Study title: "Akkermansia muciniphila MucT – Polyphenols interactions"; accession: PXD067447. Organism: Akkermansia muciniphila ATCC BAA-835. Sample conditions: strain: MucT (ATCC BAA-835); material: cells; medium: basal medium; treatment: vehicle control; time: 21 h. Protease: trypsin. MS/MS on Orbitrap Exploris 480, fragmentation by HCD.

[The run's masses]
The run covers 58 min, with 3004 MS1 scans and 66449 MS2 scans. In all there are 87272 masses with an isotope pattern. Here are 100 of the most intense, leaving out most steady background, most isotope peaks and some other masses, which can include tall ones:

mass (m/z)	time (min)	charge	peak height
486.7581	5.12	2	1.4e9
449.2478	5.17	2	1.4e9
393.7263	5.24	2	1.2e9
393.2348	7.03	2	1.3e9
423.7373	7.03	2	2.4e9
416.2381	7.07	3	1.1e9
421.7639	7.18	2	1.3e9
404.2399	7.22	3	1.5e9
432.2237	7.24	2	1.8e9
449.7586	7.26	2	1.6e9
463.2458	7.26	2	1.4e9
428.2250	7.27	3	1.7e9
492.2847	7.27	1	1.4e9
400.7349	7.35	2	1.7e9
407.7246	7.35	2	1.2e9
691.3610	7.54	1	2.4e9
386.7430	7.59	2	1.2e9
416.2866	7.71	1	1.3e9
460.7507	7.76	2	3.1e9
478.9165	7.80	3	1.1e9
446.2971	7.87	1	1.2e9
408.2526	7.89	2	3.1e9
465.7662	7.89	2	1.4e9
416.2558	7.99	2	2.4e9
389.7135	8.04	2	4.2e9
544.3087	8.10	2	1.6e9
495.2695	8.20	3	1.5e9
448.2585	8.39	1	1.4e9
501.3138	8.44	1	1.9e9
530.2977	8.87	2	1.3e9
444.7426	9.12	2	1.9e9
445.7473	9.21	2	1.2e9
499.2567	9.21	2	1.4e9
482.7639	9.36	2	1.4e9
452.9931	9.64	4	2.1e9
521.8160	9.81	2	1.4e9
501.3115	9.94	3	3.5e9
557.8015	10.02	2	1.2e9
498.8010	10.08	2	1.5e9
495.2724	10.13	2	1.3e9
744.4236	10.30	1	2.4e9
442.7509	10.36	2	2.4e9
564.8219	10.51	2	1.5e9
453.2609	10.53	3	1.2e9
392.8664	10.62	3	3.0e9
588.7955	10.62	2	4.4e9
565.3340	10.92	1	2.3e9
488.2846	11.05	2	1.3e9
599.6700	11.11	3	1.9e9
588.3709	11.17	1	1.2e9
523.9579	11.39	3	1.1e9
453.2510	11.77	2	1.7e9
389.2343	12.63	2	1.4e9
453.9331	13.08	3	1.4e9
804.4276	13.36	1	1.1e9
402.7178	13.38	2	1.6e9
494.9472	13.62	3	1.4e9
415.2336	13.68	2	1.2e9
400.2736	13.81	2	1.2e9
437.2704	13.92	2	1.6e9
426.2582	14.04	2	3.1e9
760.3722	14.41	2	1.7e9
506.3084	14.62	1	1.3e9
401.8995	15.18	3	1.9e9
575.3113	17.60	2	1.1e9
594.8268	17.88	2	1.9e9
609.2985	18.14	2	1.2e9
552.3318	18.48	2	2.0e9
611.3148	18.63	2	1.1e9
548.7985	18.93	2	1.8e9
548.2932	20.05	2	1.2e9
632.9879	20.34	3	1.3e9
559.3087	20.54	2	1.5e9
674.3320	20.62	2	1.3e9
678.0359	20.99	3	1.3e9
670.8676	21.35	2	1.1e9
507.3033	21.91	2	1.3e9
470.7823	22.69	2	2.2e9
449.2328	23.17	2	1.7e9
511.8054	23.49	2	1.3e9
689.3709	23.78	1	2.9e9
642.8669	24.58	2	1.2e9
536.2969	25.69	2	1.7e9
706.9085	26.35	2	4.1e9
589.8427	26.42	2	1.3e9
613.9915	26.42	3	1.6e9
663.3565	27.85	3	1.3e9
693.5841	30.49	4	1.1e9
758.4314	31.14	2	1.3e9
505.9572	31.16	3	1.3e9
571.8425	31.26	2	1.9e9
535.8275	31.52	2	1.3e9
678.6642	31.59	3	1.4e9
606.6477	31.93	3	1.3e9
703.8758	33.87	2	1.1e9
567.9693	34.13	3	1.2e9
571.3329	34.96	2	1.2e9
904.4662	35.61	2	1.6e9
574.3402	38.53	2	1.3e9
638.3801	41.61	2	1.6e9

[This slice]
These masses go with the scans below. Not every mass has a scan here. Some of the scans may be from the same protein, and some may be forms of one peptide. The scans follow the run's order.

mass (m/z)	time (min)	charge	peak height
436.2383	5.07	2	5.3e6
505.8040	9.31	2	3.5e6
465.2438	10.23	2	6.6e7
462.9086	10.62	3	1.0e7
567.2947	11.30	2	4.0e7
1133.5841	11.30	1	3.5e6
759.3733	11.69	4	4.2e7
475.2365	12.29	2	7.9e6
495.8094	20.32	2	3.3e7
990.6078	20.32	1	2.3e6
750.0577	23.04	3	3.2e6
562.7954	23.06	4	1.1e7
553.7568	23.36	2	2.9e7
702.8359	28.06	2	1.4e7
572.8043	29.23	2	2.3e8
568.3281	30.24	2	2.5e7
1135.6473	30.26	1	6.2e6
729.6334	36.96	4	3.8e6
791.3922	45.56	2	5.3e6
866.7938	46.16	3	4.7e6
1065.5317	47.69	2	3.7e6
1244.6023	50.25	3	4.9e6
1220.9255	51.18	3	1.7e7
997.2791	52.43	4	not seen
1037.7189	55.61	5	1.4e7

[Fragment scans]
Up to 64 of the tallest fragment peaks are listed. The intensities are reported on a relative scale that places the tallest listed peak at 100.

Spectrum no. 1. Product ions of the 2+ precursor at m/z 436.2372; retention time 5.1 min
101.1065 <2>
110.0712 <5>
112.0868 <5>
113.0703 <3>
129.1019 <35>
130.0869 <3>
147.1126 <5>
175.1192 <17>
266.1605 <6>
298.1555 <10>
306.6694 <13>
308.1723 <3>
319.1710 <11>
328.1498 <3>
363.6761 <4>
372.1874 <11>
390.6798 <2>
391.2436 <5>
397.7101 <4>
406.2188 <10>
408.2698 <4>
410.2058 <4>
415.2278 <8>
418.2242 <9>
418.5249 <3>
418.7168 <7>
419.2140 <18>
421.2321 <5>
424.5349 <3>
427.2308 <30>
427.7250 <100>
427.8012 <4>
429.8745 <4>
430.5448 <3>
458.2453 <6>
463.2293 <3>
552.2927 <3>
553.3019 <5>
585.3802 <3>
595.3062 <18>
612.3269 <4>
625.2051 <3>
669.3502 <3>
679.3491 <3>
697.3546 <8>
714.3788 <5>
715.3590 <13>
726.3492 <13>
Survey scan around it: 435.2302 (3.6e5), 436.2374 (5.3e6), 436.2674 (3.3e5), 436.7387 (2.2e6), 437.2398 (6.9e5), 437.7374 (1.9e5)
Labelled peaks:
a1 101.1065
immonium H 110.0712
immonium R-17 112.0868
y1 175.1192
y5-17(2+) 298.1555
y5(2+) 306.6694
y3 319.1710
y6-17(2+) 363.6761
y6(2+) 372.1874
parent-18(2+) 427.2308
parent-17(2+) 427.7250
y4-17 458.2453
b4 553.3019
y5-17 595.3062
y5 612.3269
b6-18 679.3491
b6 697.3546
y6-17 726.3492
Sequences that fit: {"KMHRGSR": "90%"}
From: Large ribosomal subunit protein uL16 (rplP, B2UMT2)

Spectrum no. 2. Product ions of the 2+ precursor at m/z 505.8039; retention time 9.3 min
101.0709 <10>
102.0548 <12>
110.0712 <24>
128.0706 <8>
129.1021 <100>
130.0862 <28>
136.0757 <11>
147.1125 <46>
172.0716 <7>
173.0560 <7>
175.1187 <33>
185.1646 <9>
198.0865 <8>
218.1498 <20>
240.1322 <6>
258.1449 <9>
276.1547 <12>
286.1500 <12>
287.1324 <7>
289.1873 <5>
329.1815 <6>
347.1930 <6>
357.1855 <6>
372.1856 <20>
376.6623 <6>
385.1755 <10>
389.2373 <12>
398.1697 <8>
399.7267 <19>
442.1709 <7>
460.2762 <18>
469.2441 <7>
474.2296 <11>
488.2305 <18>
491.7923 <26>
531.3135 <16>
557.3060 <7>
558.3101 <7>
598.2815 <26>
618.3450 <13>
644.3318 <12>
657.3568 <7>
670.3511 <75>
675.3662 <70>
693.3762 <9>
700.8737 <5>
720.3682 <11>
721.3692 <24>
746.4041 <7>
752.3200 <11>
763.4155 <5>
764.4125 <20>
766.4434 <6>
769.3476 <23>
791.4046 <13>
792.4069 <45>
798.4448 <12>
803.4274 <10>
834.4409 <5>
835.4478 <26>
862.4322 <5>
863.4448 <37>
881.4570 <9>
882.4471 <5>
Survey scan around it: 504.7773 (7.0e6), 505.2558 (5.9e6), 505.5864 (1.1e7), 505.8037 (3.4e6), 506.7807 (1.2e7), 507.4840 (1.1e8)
Labelled peaks:
y1 175.1187
a2 185.1646
y7(2+) 399.7267
y4 474.2296
y6 670.3511
y7 798.4448
Sequences that fit: {"LVKPVPSDR": "65%", "anything else": "35%"}
From: YcxB-like protein domain-containing protein (Amuc_2047, B2UP86), if the peptide is right
Probable co-eluting peptide: KQDPENGAGSAALEK/3 at m/z 505.59, with y1 147.1125, y2 276.1547, b3 372.1856, y3 389.2373, y4 460.2762, y5 531.3135, b5 598.2815, y6 618.3450, y7 675.3662, y8 746.4041, b7 769.3476, y9 803.4274

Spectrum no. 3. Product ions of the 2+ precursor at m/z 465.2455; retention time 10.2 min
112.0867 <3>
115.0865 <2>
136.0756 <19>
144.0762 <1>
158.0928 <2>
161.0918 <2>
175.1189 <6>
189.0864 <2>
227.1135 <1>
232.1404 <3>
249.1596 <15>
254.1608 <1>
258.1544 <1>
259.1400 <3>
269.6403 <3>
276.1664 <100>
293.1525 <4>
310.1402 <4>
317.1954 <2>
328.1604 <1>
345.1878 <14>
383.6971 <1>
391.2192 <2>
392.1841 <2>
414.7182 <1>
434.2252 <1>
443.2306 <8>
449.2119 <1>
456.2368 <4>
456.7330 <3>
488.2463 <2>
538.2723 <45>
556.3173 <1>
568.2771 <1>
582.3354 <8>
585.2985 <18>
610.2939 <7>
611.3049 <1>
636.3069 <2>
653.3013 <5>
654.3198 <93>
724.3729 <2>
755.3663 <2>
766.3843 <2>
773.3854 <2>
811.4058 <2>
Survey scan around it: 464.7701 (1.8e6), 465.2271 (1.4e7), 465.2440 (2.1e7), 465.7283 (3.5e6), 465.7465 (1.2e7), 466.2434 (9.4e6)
Labelled peaks:
immonium R-17 112.0867
y1-17 158.0928
a2 161.0918
y1 175.1189
b2 189.0864
internal RP 254.1608
y2-18 258.1544
y2-17 259.1400
y2 276.1664
y5(2+) 293.1525
internal PPD 310.1402
a3 317.1954
b3-17 328.1604
b3 345.1878
y7(2+) 414.7182
parent-18(2+) 456.2368
parent-17(2+) 456.7330
y4 488.2463
y5-17 568.2771
y5 585.2985
b6-18 636.3069
b6 654.3198
y6-17 724.3729
b7 755.3663
y7-17 811.4058
Sequences that fit: {"TSRPPDTR": "99%"}
From: Large ribosomal subunit protein uL16 (rplP, B2UMT2)

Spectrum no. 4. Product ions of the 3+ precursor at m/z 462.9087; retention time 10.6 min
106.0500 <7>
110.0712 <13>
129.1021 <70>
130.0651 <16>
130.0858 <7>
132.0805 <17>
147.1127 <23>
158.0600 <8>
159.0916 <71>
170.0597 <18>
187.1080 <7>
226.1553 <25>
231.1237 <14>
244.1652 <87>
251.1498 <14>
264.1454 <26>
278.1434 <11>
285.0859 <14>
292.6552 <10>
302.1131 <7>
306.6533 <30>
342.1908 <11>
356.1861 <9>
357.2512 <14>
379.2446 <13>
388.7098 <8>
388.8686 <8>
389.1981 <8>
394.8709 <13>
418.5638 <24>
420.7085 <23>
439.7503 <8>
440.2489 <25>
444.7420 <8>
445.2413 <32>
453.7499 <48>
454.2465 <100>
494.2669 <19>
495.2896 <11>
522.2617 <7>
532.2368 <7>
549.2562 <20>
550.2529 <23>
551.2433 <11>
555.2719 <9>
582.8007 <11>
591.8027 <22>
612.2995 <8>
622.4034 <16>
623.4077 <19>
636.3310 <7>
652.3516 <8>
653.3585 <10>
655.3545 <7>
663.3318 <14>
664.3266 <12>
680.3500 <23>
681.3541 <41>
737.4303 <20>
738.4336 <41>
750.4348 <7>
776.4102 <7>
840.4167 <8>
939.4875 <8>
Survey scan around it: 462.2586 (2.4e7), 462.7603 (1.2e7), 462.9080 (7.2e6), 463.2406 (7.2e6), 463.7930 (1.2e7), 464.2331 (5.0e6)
Labelled peaks:
y1 106.0500
immonium H 110.0712
y2-18 187.1080
b4(2+) 278.1434
b5(2+) 306.6533
b6(2+) 356.1861
b7(2+) 420.7085
b4 555.2719
b10-18(2+) 582.8007
b10(2+) 591.8027
b5 612.2995
b7 840.4167
b8 939.4875
Sequences that fit: {"FRNHGVEVKDVS": "90%"}
From: YcxB-like protein domain-containing protein (Amuc_2047, B2UP86)

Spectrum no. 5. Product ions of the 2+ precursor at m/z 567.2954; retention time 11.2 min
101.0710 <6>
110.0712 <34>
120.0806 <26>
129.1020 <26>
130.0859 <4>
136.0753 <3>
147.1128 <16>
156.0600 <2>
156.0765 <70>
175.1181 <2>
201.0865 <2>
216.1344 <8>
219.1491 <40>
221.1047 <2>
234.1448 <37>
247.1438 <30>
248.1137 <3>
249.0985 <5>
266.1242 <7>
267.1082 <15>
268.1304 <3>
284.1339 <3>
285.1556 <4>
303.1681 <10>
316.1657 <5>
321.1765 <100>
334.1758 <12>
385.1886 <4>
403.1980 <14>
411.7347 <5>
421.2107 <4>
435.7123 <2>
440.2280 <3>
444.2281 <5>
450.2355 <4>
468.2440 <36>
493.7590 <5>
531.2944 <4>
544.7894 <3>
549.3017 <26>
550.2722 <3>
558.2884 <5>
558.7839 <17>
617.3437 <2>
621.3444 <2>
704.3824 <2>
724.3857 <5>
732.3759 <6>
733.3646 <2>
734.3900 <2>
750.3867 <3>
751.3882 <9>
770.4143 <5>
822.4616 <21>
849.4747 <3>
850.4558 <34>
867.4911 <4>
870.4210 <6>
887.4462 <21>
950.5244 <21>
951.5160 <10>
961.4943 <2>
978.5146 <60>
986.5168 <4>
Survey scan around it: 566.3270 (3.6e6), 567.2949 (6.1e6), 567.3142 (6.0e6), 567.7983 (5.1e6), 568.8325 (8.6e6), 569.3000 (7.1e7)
Labelled peaks:
immonium Q 101.0710
immonium H 110.0712
immonium F 120.0806
immonium Y 136.0753
y1 156.0765
a2 219.1491
b2 247.1438
y2-18 266.1242
y2-17 267.1082
y2 284.1339
internal QGV 285.1556
y7-17(2+) 435.7123
y4 440.2280
y7(2+) 444.2281
y8(2+) 493.7590
parent-18(2+) 558.2884
parent-17(2+) 558.7839
y6 724.3857
b6 751.3882
a7 822.4616
b7 850.4558
y7-17 870.4210
y7 887.4462
a8 950.5244
b8-17 961.4943
b8 978.5146
y8 986.5168
Sequences that fit: {"FVYRQGVQH": "99%"}
From: Large ribosomal subunit protein uL16 (rplP, B2UMT2)

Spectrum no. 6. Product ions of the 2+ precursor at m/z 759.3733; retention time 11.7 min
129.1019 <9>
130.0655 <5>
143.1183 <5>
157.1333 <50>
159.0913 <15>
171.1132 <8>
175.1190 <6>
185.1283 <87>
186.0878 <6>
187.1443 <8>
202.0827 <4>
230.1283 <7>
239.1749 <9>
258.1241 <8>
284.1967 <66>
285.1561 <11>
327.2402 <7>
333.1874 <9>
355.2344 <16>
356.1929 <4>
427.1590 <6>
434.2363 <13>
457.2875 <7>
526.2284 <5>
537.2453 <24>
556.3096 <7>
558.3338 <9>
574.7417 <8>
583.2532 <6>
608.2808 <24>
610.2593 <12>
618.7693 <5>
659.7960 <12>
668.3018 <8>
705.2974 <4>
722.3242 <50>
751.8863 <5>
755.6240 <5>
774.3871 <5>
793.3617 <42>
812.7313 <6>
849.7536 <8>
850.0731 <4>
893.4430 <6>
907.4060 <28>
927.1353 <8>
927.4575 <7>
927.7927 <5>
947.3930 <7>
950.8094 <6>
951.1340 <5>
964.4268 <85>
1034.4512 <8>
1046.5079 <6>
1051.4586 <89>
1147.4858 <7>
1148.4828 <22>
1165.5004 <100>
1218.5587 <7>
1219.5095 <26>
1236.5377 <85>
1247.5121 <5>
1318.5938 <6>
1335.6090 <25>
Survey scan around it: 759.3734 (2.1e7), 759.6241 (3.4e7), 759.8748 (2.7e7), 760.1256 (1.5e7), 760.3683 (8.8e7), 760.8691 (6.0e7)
Labelled peaks: none
Sequences that fit: not identified

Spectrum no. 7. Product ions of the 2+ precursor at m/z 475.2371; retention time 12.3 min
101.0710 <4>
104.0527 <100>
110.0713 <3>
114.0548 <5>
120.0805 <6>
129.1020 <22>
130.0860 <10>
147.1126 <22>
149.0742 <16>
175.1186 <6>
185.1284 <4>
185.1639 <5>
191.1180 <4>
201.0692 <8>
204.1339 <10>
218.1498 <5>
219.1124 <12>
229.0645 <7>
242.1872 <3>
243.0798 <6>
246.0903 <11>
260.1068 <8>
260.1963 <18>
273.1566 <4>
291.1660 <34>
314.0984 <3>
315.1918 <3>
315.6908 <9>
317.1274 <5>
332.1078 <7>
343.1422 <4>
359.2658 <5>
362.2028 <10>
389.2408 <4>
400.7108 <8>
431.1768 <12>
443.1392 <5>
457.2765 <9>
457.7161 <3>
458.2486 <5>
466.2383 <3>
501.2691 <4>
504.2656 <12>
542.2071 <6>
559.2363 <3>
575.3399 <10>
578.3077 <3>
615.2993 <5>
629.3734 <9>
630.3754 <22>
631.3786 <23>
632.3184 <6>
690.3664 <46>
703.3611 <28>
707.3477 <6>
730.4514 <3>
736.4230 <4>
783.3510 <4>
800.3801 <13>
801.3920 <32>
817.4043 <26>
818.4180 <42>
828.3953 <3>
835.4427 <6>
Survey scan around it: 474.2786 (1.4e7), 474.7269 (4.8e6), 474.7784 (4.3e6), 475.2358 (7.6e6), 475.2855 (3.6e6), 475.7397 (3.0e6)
Labelled peaks:
immonium Q 101.0710
immonium M 104.0527
y1-18 129.1020
y1-17 130.0860
y1 147.1126
y2-18 242.1872
b2-17 243.0798
b2 260.1068
y2 260.1963
internal DSE-18 314.0984
internal DSE 332.1078
y3 359.2658
y7-18(2+) 400.7108
internal DSEV 431.1768
y5 575.3399
y6 690.3664
y7-17 801.3920
y7 818.4180
Sequences that fit: {"MQDSEVIK": "99%"}
From: YcxB-like protein domain-containing protein (Amuc_2047, B2UP86)

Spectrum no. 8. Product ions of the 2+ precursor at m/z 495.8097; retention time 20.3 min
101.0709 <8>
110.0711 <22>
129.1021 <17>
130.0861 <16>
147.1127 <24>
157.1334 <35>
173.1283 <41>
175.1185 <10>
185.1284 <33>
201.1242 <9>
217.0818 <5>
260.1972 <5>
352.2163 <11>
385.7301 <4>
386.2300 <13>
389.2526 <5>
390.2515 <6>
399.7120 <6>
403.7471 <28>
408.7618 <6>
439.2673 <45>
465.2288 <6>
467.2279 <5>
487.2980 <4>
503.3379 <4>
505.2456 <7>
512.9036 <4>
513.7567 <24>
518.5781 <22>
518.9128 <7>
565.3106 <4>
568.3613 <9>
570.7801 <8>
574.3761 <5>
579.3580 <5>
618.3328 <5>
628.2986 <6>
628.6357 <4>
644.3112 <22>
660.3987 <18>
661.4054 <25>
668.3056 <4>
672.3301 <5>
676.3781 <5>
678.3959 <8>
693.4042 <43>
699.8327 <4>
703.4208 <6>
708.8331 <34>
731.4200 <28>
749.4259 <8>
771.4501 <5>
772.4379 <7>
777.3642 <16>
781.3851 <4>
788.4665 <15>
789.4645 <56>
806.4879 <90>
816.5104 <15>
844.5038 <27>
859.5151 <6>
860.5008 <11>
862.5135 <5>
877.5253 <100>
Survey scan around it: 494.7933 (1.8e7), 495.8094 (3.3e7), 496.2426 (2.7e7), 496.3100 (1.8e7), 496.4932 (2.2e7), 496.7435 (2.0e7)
Labelled peaks:
y1-18 129.1021
y1-17 130.0861
y1 147.1127
a2 157.1334
b2 185.1284
y2 260.1972
y6(2+) 403.7471
y7(2+) 439.2673
parent-17(2+) 487.2980
b5 568.3613
y4 579.3580
y5-17 676.3781
y5 693.4042
a6 703.4208
b6 731.4200
y6-17 789.4645
y6 806.4879
a7 816.5104
b7 844.5038
y7-17 860.5008
y7 877.5253
Sequences that fit: {"IAINRYLK": "99%"}
From: Large ribosomal subunit protein uL16 (rplP, B2UMT2)

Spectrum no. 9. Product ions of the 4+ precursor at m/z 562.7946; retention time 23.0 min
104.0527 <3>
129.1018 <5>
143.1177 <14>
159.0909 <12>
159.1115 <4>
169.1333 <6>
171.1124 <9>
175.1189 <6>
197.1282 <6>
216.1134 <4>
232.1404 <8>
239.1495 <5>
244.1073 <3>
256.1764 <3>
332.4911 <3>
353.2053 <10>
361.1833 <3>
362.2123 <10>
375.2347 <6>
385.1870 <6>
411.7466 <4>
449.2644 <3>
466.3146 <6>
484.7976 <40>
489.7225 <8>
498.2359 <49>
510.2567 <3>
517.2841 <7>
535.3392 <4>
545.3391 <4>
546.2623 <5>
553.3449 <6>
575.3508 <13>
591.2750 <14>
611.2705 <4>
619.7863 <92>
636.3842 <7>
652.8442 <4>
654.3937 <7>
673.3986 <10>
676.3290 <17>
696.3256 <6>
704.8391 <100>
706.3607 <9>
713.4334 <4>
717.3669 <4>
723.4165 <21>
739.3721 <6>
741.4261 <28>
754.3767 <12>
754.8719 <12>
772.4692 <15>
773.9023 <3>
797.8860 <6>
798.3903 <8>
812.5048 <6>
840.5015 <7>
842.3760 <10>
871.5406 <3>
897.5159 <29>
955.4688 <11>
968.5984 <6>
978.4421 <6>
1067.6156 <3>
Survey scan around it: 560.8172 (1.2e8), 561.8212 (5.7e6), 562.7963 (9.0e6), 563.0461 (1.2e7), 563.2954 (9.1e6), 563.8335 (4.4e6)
Labelled peaks:
internal GI-28 143.1177
immonium W 159.0909
internal GI 171.1124
y1 175.1189
internal GW-28 216.1134
y2 232.1404
b2-17 239.1495
internal GW 244.1073
b2 256.1764
y8(3+) 332.4911
y3 361.1833
b7-18(2+) 362.2123
y6(2+) 385.1870
b8-18(2+) 411.7466
b9(2+) 449.2644
b4 466.3146
y8-17(2+) 489.7225
y8(2+) 498.2359
y4 517.2841
b5-18 535.3392
b5 553.3449
y9(2+) 591.2750
y10-17(2+) 611.2705
y10(2+) 619.7863
b6-18 636.3842
b6 654.3937
y11(2+) 676.3290
y12-17(2+) 696.3256
y12(2+) 704.8391
a7 713.4334
b7-18 723.4165
b7 741.4261
y13(2+) 754.3767
y13(2+)+i 754.8719
y14(2+) 797.8860
y14(2+)+i 798.3903
b8 840.5015
b9 897.5159
y8-17 978.4421
b11 1067.6156
Sequences that fit: {"VRPLSTSVGIGWPEHDREGR": "99%"}
From: Exodeoxyribonuclease III Xth (Amuc_0958, B2UQQ5)

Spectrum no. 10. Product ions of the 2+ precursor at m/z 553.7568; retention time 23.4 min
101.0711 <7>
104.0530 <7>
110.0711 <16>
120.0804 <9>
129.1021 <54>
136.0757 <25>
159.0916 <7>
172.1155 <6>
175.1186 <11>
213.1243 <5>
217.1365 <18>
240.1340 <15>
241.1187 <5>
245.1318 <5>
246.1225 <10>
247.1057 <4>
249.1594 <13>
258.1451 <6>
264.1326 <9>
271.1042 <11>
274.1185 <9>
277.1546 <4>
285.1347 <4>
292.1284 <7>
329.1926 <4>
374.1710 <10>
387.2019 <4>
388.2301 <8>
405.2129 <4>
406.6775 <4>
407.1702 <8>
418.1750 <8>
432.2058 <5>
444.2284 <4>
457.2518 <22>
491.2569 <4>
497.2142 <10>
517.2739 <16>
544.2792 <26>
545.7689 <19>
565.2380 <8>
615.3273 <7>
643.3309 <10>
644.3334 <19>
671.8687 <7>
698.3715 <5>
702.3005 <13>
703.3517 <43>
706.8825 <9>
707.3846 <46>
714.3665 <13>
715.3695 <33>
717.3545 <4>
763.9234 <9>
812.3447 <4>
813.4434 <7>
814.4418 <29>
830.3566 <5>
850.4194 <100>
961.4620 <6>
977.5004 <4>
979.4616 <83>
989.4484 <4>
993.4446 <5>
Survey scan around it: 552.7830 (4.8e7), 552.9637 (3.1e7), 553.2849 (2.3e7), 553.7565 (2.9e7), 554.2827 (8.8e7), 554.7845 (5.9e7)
Labelled peaks:
immonium Q 101.0711
immonium H 110.0711
immonium F 120.0804
immonium Y 136.0757
a2 249.1594
y2 271.1042
y4-18(2+) 274.1185
b2 277.1546
b3-18 387.2019
b3 405.2129
y6-18(2+) 406.6775
y6-17(2+) 407.1702
y3 418.1750
y7(2+) 497.2142
y4 565.2380
y5 702.3005
y6-18 812.3447
y6 830.3566
Sequences that fit: {"LYQHFFHD": "99%"}
From: a variant or close relative of Multifunctional fusion protein (rho, A0AAP8T940)
Probable co-eluting peptide: KEFWENVR/2 at m/z 554.28, with y1 175.1186, b2 258.1451, y3 388.2301, y4 517.2739, y5 703.3517, y6 850.4194, y7 979.4616

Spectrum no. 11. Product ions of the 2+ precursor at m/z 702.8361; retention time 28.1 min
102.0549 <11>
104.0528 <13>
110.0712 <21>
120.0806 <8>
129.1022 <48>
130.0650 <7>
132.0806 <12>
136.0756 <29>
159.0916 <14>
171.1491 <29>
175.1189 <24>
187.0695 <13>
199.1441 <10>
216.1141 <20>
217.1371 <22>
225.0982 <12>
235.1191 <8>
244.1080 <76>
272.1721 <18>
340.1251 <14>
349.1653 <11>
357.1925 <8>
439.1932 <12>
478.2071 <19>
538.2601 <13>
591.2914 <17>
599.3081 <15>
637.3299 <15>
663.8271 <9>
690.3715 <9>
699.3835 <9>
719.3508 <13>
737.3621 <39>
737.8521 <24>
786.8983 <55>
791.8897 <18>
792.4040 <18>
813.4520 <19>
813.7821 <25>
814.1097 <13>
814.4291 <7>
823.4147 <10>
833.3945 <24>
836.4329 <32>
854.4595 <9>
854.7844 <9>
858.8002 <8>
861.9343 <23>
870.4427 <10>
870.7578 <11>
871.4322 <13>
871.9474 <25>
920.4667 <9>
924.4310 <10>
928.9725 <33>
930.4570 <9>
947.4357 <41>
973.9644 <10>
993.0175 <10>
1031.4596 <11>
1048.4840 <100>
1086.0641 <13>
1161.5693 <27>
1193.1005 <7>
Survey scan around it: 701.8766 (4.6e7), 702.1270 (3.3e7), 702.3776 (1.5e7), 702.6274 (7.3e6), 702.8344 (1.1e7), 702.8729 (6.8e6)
Labelled peaks:
immonium E 102.0549
immonium W 159.0916
y1 175.1189
a2 216.1141
b2 244.1080
y3 349.1653
b3 357.1925
y4 478.2071
y5 591.2914
y6 719.3508
y7 833.3945
y8 947.4357
y9-17 1031.4596
y9 1048.4840
y10 1161.5693
Sequences that fit: {"GWITNNQIEACR": "99%"}
From: Large ribosomal subunit protein uL16 (rplP, B2UMT2)

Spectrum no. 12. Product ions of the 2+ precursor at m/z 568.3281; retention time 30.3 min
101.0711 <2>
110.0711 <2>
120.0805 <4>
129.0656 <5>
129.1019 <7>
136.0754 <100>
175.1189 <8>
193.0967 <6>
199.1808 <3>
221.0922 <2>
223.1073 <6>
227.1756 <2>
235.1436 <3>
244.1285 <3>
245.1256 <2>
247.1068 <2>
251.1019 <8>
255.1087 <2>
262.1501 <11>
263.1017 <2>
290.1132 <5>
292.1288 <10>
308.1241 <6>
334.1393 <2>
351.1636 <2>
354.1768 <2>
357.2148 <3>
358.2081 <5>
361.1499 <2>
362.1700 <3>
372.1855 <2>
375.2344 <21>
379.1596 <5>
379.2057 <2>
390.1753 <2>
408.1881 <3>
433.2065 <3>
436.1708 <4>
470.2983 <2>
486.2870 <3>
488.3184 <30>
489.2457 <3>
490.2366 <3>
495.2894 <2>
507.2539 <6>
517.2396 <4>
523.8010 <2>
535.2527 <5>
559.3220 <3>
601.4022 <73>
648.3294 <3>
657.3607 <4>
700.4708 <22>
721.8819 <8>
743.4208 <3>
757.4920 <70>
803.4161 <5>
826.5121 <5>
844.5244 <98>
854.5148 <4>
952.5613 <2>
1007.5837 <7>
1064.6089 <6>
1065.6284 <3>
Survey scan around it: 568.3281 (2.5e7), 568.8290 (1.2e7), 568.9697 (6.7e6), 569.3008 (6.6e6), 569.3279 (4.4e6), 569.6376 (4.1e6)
Labelled peaks:
a2 101.0711
b2 129.0656
immonium Y 136.0754
y1 175.1189
internal GY-28 193.0967
internal LI-28 199.1808
internal GY 221.0922
internal YS-28 223.1073
internal LI 227.1756
internal SGV 244.1285
y2-17 245.1256
internal YS 251.1019
y2 262.1501
internal GYS-18 290.1132
b3 292.1288
internal GYS 308.1241
a4 351.1636
internal SGVL 357.2148
y3-17 358.2081
b4-18 361.1499
y3 375.2344
b4 379.1596
y4 488.3184
y9-18(2+) 495.2894
a6 507.2539
b6-18 517.2396
y10-18(2+) 523.8010
b6 535.2527
parent-18(2+) 559.3220
y5 601.4022
b7 648.3294
y6 700.4708
y7 757.4920
y8-18 826.5121
y8 844.5244
y9 1007.5837
y10 1064.6089
Sequences that fit: {"AGYSGVLILSR": "99%"}
From: Exodeoxyribonuclease III Xth (Amuc_0958, B2UQQ5)

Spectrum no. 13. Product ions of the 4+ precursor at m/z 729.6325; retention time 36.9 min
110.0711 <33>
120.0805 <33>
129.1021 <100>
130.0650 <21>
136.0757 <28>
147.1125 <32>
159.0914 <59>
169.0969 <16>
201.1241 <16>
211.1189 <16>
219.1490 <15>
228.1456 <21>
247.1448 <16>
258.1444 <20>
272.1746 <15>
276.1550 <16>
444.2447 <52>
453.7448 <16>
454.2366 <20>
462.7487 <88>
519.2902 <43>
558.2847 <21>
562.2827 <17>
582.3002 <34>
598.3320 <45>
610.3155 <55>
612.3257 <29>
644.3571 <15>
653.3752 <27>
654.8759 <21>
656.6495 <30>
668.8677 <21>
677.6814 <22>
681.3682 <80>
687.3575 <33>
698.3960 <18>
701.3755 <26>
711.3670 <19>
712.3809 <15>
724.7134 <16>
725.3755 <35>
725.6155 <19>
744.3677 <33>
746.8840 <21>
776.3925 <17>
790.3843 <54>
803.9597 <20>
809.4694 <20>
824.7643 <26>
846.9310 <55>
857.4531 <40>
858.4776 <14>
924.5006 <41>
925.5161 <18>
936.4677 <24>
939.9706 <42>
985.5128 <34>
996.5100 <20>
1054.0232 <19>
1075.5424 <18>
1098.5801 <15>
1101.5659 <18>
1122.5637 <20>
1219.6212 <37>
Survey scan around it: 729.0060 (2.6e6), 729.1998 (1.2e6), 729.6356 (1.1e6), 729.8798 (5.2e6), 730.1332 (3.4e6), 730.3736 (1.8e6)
Labelled peaks:
immonium H 110.0711
y1-18 129.1021
y1 147.1125
immonium W 159.0914
internal PA 169.0969
internal IS 201.1241
b2-17 211.1189
b2 228.1456
y2-18 258.1444
y2 276.1550
y4 444.2447
b8-18(2+) 453.7448
b4 454.2366
b8(2+) 462.7487
b9(2+) 519.2902
y5 558.2847
b5 582.3002
y10(2+) 610.3155
b10(2+) 612.3257
a6 653.3752
b11(2+) 668.8677
b6 681.3682
b12(2+) 712.3809
b18(3+) 724.7134
parent-17(4+) 725.3755
y6 744.3677
y13(2+) 790.3843
b7 809.4694
b20(3+) 824.7643
y14(2+) 846.9310
y7 857.4531
b8 924.5006
y15(2+) 939.9706
y8 985.5128
y16(2+) 996.5100
y17(2+) 1054.0232
y9 1122.5637
y10 1219.6212
Sequences that fit: {"ARPEQVKDLWISSWPHQLWNPAEK": "99%"}
From: Exodeoxyribonuclease III Xth (Amuc_0958, B2UQQ5)

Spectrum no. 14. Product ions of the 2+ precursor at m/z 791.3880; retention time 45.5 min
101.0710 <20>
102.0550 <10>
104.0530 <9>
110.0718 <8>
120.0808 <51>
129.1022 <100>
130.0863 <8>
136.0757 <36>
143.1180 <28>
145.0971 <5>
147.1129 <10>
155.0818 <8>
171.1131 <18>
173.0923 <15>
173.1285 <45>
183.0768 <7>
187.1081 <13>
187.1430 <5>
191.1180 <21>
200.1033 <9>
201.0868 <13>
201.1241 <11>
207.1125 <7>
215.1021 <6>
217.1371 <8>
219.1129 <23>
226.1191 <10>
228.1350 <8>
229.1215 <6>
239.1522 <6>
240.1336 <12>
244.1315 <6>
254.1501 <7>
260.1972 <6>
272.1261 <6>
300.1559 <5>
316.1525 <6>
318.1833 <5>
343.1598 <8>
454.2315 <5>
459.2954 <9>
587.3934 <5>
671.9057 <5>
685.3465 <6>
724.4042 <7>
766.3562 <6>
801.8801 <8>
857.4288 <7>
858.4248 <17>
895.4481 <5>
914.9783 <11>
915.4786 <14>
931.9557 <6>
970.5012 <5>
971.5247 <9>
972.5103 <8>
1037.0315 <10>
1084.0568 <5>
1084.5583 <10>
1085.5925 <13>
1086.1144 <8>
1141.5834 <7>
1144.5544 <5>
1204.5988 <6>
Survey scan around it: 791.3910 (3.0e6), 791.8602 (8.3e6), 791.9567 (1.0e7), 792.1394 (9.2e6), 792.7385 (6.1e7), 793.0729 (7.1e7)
Labelled peaks: none
Sequences that fit: none found

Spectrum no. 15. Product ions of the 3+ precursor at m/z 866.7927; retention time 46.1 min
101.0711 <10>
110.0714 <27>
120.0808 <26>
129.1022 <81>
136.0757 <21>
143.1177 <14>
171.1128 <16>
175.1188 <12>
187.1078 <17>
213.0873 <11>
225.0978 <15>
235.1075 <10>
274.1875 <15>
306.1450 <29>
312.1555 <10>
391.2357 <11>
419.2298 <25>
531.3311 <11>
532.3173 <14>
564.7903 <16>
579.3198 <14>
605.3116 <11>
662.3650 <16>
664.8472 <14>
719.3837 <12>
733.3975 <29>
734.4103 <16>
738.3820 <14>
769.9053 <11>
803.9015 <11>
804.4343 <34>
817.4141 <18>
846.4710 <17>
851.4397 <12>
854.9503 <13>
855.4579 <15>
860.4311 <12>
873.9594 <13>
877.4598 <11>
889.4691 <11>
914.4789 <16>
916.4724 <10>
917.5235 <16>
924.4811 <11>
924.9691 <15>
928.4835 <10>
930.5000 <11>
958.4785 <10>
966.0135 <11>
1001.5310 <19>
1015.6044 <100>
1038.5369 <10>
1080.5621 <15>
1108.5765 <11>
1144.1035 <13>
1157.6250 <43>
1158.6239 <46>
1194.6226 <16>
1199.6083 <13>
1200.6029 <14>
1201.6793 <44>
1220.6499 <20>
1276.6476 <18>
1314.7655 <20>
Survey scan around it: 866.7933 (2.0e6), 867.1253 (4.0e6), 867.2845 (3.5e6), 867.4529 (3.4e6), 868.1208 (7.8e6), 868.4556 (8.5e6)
Labelled peaks:
immonium Q 101.0711
y1-18 129.1022
a2 143.1177
b2 171.1128
b12(2+) 564.7903
y10(2+) 579.3198
y6 733.3975
b16(2+) 769.9053
y7 846.4710
b10 914.4789
b19-18(2+) 924.4811
b19-17(2+) 924.9691
y10 1157.6250
y10+i 1158.6239
b13 1199.6083
b13+i 1200.6029
Sequences that fit: {"AVLGKGMADAVDALEPDVLCLQEIK": "90%"}
From: Exodeoxyribonuclease III Xth (Amuc_0958, B2UQQ5)
Probable co-eluting peptide: YAAILWPALFGINKR/2 at m/z 867.00, with y1 175.1188, b2 235.1075, b3 306.1450, b4 419.2298, b5 532.3173, y9 1015.6044, y10 1201.6793, y11 1314.7655

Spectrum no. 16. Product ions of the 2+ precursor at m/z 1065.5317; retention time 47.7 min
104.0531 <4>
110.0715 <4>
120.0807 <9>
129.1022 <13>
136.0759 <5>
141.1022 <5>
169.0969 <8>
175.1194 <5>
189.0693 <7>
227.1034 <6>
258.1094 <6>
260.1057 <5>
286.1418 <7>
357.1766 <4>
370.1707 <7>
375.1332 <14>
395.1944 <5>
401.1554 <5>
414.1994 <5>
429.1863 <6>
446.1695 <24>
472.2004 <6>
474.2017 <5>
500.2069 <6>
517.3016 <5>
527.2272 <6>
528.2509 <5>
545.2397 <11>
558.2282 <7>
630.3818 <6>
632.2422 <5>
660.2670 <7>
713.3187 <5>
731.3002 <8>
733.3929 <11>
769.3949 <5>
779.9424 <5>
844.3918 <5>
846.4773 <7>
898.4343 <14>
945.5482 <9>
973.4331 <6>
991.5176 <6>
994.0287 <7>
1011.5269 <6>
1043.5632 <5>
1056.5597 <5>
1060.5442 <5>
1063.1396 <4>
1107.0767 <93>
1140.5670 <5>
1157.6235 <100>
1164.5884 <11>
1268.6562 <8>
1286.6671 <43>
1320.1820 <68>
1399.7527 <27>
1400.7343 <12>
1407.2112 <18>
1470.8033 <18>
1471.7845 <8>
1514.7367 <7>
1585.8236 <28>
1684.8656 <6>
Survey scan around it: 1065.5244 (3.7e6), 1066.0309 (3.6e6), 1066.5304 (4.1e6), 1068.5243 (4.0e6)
Compared with scan 15, the neutral mass is about 468.31 Da lighter. Shared peaks include that scan's y6, y7 and y10. Shifted by that mass: scan 15's b10 to 446.1695 (b5 here), b13 to 731.3002 (b8 here).
Labelled peaks:
immonium M 104.0531
y1-18 129.1022
b2 189.0693
internal EP 227.1034
internal QE 258.1094
b3 260.1057
internal DAV 286.1418
internal ADAV 357.1766
b4 375.1332
b5 446.1695
internal CLQE 474.2017
y4 517.3016
b6-18 527.2272
internal PDVLC 528.2509
b6 545.2397
y5 630.3818
b7 660.2670
b8 731.3002
y6 733.3929
b9 844.3918
y7 846.4773
y8 945.5482
b10 973.4331
y10 1157.6235
y11-18 1268.6562
y11 1286.6671
y12 1399.7527
y13 1470.8033
y14 1585.8236
y15 1684.8656
Sequences that fit: {"GMADAVDALEPDVLCLQEIK": "99%"}
From: Exodeoxyribonuclease III Xth (Amuc_0958, B2UQQ5)

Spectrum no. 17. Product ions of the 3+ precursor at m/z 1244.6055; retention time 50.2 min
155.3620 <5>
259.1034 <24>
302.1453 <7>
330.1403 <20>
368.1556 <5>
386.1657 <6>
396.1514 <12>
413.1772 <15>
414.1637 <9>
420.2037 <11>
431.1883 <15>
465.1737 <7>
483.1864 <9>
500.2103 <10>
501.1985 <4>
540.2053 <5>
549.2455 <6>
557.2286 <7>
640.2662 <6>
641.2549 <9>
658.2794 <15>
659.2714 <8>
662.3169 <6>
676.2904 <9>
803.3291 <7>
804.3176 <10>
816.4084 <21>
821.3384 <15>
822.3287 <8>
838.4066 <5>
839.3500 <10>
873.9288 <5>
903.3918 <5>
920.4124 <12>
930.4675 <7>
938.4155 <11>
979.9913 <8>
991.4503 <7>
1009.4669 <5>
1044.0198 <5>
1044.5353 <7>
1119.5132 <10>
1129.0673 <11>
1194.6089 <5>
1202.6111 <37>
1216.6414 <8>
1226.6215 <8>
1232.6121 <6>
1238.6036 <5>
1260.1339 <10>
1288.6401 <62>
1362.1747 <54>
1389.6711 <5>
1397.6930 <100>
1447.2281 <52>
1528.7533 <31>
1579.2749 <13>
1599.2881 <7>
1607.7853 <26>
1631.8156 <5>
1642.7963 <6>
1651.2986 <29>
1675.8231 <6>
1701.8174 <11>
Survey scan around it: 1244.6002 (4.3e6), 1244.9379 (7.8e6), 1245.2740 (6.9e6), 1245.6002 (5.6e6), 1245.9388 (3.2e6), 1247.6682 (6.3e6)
Labelled peaks:
b3 259.1034
a4 302.1453
b4 330.1403
b5-18 413.1772
b5-17 414.1637
y3 420.2037
b5 431.1883
b6-18 500.2103
b6-17 501.1985
y4 549.2455
b7-18 557.2286
b8-18 658.2794
b8-17 659.2714
y5 662.3169
b8 676.2904
y13(2+) 816.4084
b9-18 821.3384
b9-17 822.3287
b9 839.3500
y14(2+) 873.9288
b10-18 920.4124
y15(2+) 930.4675
b10 938.4155
y16(2+) 979.9913
b11-18 991.4503
b11 1009.4669
y17(2+) 1044.0198
y9 1119.5132
b22(2+) 1129.0673
y20(2+) 1202.6111
y10 1232.6121
parent-18(3+) 1238.6036
y21(2+) 1260.1339
y22(2+) 1288.6401
y23(2+) 1362.1747
y24(2+) 1397.6930
y25(2+) 1447.2281
y26(2+) 1528.7533
y27(2+) 1579.2749
y28-17(2+) 1599.2881
y28(2+) 1607.7853
y13 1631.8156
y29-17(2+) 1642.7963
y29(2+) 1651.2986
y30(2+) 1701.8174
Sequences that fit: {"SGNATSGTYVAFGDFGLQVLDRGWITNNQIEAC[Propionamide]R": "70%", "anything else": "30%"}
From: Large ribosomal subunit protein uL16 (rplP, B2UMT2), if the peptide is right

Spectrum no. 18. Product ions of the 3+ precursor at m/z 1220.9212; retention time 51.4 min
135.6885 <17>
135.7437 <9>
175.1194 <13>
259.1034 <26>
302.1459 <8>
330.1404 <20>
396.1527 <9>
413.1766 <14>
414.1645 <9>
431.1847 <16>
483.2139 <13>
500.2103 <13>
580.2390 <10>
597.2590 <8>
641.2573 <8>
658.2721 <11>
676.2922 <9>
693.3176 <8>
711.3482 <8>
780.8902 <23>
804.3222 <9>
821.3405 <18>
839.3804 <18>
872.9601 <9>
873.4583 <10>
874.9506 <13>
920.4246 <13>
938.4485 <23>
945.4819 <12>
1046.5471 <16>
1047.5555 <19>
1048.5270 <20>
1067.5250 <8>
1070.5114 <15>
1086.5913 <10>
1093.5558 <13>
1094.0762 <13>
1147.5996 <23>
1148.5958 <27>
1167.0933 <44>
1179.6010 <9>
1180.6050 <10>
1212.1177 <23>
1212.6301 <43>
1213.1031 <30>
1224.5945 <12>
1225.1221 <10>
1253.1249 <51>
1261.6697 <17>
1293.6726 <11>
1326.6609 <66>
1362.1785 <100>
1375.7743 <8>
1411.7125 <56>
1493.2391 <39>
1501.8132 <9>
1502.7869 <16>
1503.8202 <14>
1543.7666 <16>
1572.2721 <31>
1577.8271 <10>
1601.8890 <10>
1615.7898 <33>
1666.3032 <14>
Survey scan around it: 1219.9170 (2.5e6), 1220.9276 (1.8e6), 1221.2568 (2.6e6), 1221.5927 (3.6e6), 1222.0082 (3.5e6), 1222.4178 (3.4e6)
Labelled peaks:
y1 175.1194
b3 259.1034
a4 302.1459
b4 330.1404
b5-18 413.1766
b5-17 414.1645
b5 431.1847
b6-18 500.2103
b8-18 658.2721
b8 676.2922
y13(2+) 780.8902
b9-18 821.3405
b10-18 920.4246
y19(2+) 1093.5558
y20(2+) 1167.0933
y21(2+) 1224.5945
y22(2+) 1253.1249
y23(2+) 1326.6609
y24(2+) 1362.1785
y25(2+) 1411.7125
y26(2+) 1493.2391
y27(2+) 1543.7666
y28(2+) 1572.2721
y29(2+) 1615.7898
y30(2+) 1666.3032
Sequences that fit: {"SGNATSGTYVAFGDFGLQVLDRGWITNNQIEACR": "90%"}
From: Large ribosomal subunit protein uL16 (rplP, B2UMT2)

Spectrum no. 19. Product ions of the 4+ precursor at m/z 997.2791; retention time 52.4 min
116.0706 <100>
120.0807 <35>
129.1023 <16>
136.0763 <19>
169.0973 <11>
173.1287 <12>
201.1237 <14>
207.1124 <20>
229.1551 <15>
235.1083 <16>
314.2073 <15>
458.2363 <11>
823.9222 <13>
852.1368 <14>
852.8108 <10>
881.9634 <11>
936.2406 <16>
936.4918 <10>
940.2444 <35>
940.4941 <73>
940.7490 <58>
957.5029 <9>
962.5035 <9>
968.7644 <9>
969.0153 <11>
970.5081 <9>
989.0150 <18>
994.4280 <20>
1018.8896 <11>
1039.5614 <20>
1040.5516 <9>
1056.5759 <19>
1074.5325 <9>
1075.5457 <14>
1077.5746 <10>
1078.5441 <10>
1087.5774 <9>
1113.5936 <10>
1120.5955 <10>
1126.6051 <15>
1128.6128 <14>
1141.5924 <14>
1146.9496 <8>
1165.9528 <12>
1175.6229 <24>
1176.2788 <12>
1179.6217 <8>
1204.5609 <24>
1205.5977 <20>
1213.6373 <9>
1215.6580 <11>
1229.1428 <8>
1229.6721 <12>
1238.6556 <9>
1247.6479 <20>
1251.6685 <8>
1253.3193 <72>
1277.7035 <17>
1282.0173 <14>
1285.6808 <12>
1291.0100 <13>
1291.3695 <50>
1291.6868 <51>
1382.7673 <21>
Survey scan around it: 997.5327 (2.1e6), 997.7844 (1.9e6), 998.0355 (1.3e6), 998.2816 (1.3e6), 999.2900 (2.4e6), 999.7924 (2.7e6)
Labelled peaks: none
Sequences that fit: none found

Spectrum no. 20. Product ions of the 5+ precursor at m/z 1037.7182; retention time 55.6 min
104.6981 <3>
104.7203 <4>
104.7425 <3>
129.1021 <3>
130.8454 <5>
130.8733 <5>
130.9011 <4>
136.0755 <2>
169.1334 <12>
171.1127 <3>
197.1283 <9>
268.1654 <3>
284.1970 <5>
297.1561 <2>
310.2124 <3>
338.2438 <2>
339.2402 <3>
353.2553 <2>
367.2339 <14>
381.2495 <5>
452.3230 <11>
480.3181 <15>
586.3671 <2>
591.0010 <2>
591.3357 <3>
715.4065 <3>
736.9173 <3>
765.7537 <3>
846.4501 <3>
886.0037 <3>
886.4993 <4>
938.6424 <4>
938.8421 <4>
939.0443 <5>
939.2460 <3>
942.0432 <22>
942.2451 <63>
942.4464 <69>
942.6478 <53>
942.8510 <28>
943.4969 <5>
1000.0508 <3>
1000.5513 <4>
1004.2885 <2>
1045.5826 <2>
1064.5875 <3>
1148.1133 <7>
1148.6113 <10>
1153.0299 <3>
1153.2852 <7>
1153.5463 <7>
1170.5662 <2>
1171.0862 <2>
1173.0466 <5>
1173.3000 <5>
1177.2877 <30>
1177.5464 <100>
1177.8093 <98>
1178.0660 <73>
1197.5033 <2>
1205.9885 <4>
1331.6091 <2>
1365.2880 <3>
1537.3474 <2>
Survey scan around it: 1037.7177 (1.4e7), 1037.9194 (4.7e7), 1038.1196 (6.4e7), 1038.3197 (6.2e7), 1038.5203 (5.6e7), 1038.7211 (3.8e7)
Labelled peaks: none
Sequences that fit: unidentified

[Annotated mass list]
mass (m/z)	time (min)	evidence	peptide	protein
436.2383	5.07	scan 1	KMHRGSR	rplP
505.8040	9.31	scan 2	LVKPVPSDR (uncertain)	YcxB-like protein domain-containing protein (B2UP86), if the peptide is right
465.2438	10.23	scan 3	TSRPPDTR	rplP
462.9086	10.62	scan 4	FRNHGVEVKDVS	YcxB-like protein domain-containing protein (B2UP86)
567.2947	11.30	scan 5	FVYRQGVQH	rplP
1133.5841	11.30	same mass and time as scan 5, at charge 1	FVYRQGVQH	rplP
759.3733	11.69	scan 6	unlabelled	-
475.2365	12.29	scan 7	MQDSEVIK	YcxB-like protein domain-containing protein (B2UP86)
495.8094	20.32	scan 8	IAINRYLK	rplP
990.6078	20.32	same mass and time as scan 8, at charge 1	IAINRYLK	rplP
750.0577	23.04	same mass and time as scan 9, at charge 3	VRPLSTSVGIGWPEHDREGR	Exodeoxyribonuclease III Xth (B2UQQ5)
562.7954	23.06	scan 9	VRPLSTSVGIGWPEHDREGR	Exodeoxyribonuclease III Xth (B2UQQ5)
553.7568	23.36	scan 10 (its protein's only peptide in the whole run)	LYQHFFHD	a variant or close relative of rho (rests on one peptide)
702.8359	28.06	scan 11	GWITNNQIEACR	rplP
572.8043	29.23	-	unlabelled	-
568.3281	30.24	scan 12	AGYSGVLILSR	Exodeoxyribonuclease III Xth (B2UQQ5)
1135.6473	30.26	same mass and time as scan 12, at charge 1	AGYSGVLILSR	Exodeoxyribonuclease III Xth (B2UQQ5)
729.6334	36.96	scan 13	ARPEQVKDLWISSWPHQLWNPAEK	Exodeoxyribonuclease III Xth (B2UQQ5)
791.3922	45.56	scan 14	unlabelled	-
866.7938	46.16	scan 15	AVLGKGMADAVDALEPDVLCLQEIK	Exodeoxyribonuclease III Xth (B2UQQ5)
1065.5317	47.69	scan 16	GMADAVDALEPDVLCLQEIK	Exodeoxyribonuclease III Xth (B2UQQ5)
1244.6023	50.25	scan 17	SGNATSGTYVAFGDFGLQVLDRGWITNNQIEAC[Propionamide]R (uncertain)	rplP, if the peptide is right
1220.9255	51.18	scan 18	SGNATSGTYVAFGDFGLQVLDRGWITNNQIEACR	rplP
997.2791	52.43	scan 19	unlabelled	-
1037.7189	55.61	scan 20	unlabelled	-

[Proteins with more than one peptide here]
- Scans 1, 3, 5, 8, 11 and 18: 6 peptides of Large ribosomal subunit protein uL16 (rplP, B2UMT2). These scans cover residues 12-60, 76-83 and 132-140 of its 140 residues. Scan 17 may belong here too.
- Scans 4 and 7: 2 peptides of YcxB-like protein domain-containing protein (Amuc_2047, B2UP86). These scans cover residues 2-9 and 168-179 of its 179 residues. Scan 2 may belong here too.
- Scans 9, 12, 13, 15 and 16: 5 peptides of Exodeoxyribonuclease III Xth (Amuc_0958, B2UQQ5). These scans cover residues 13-92 of its 253 residues.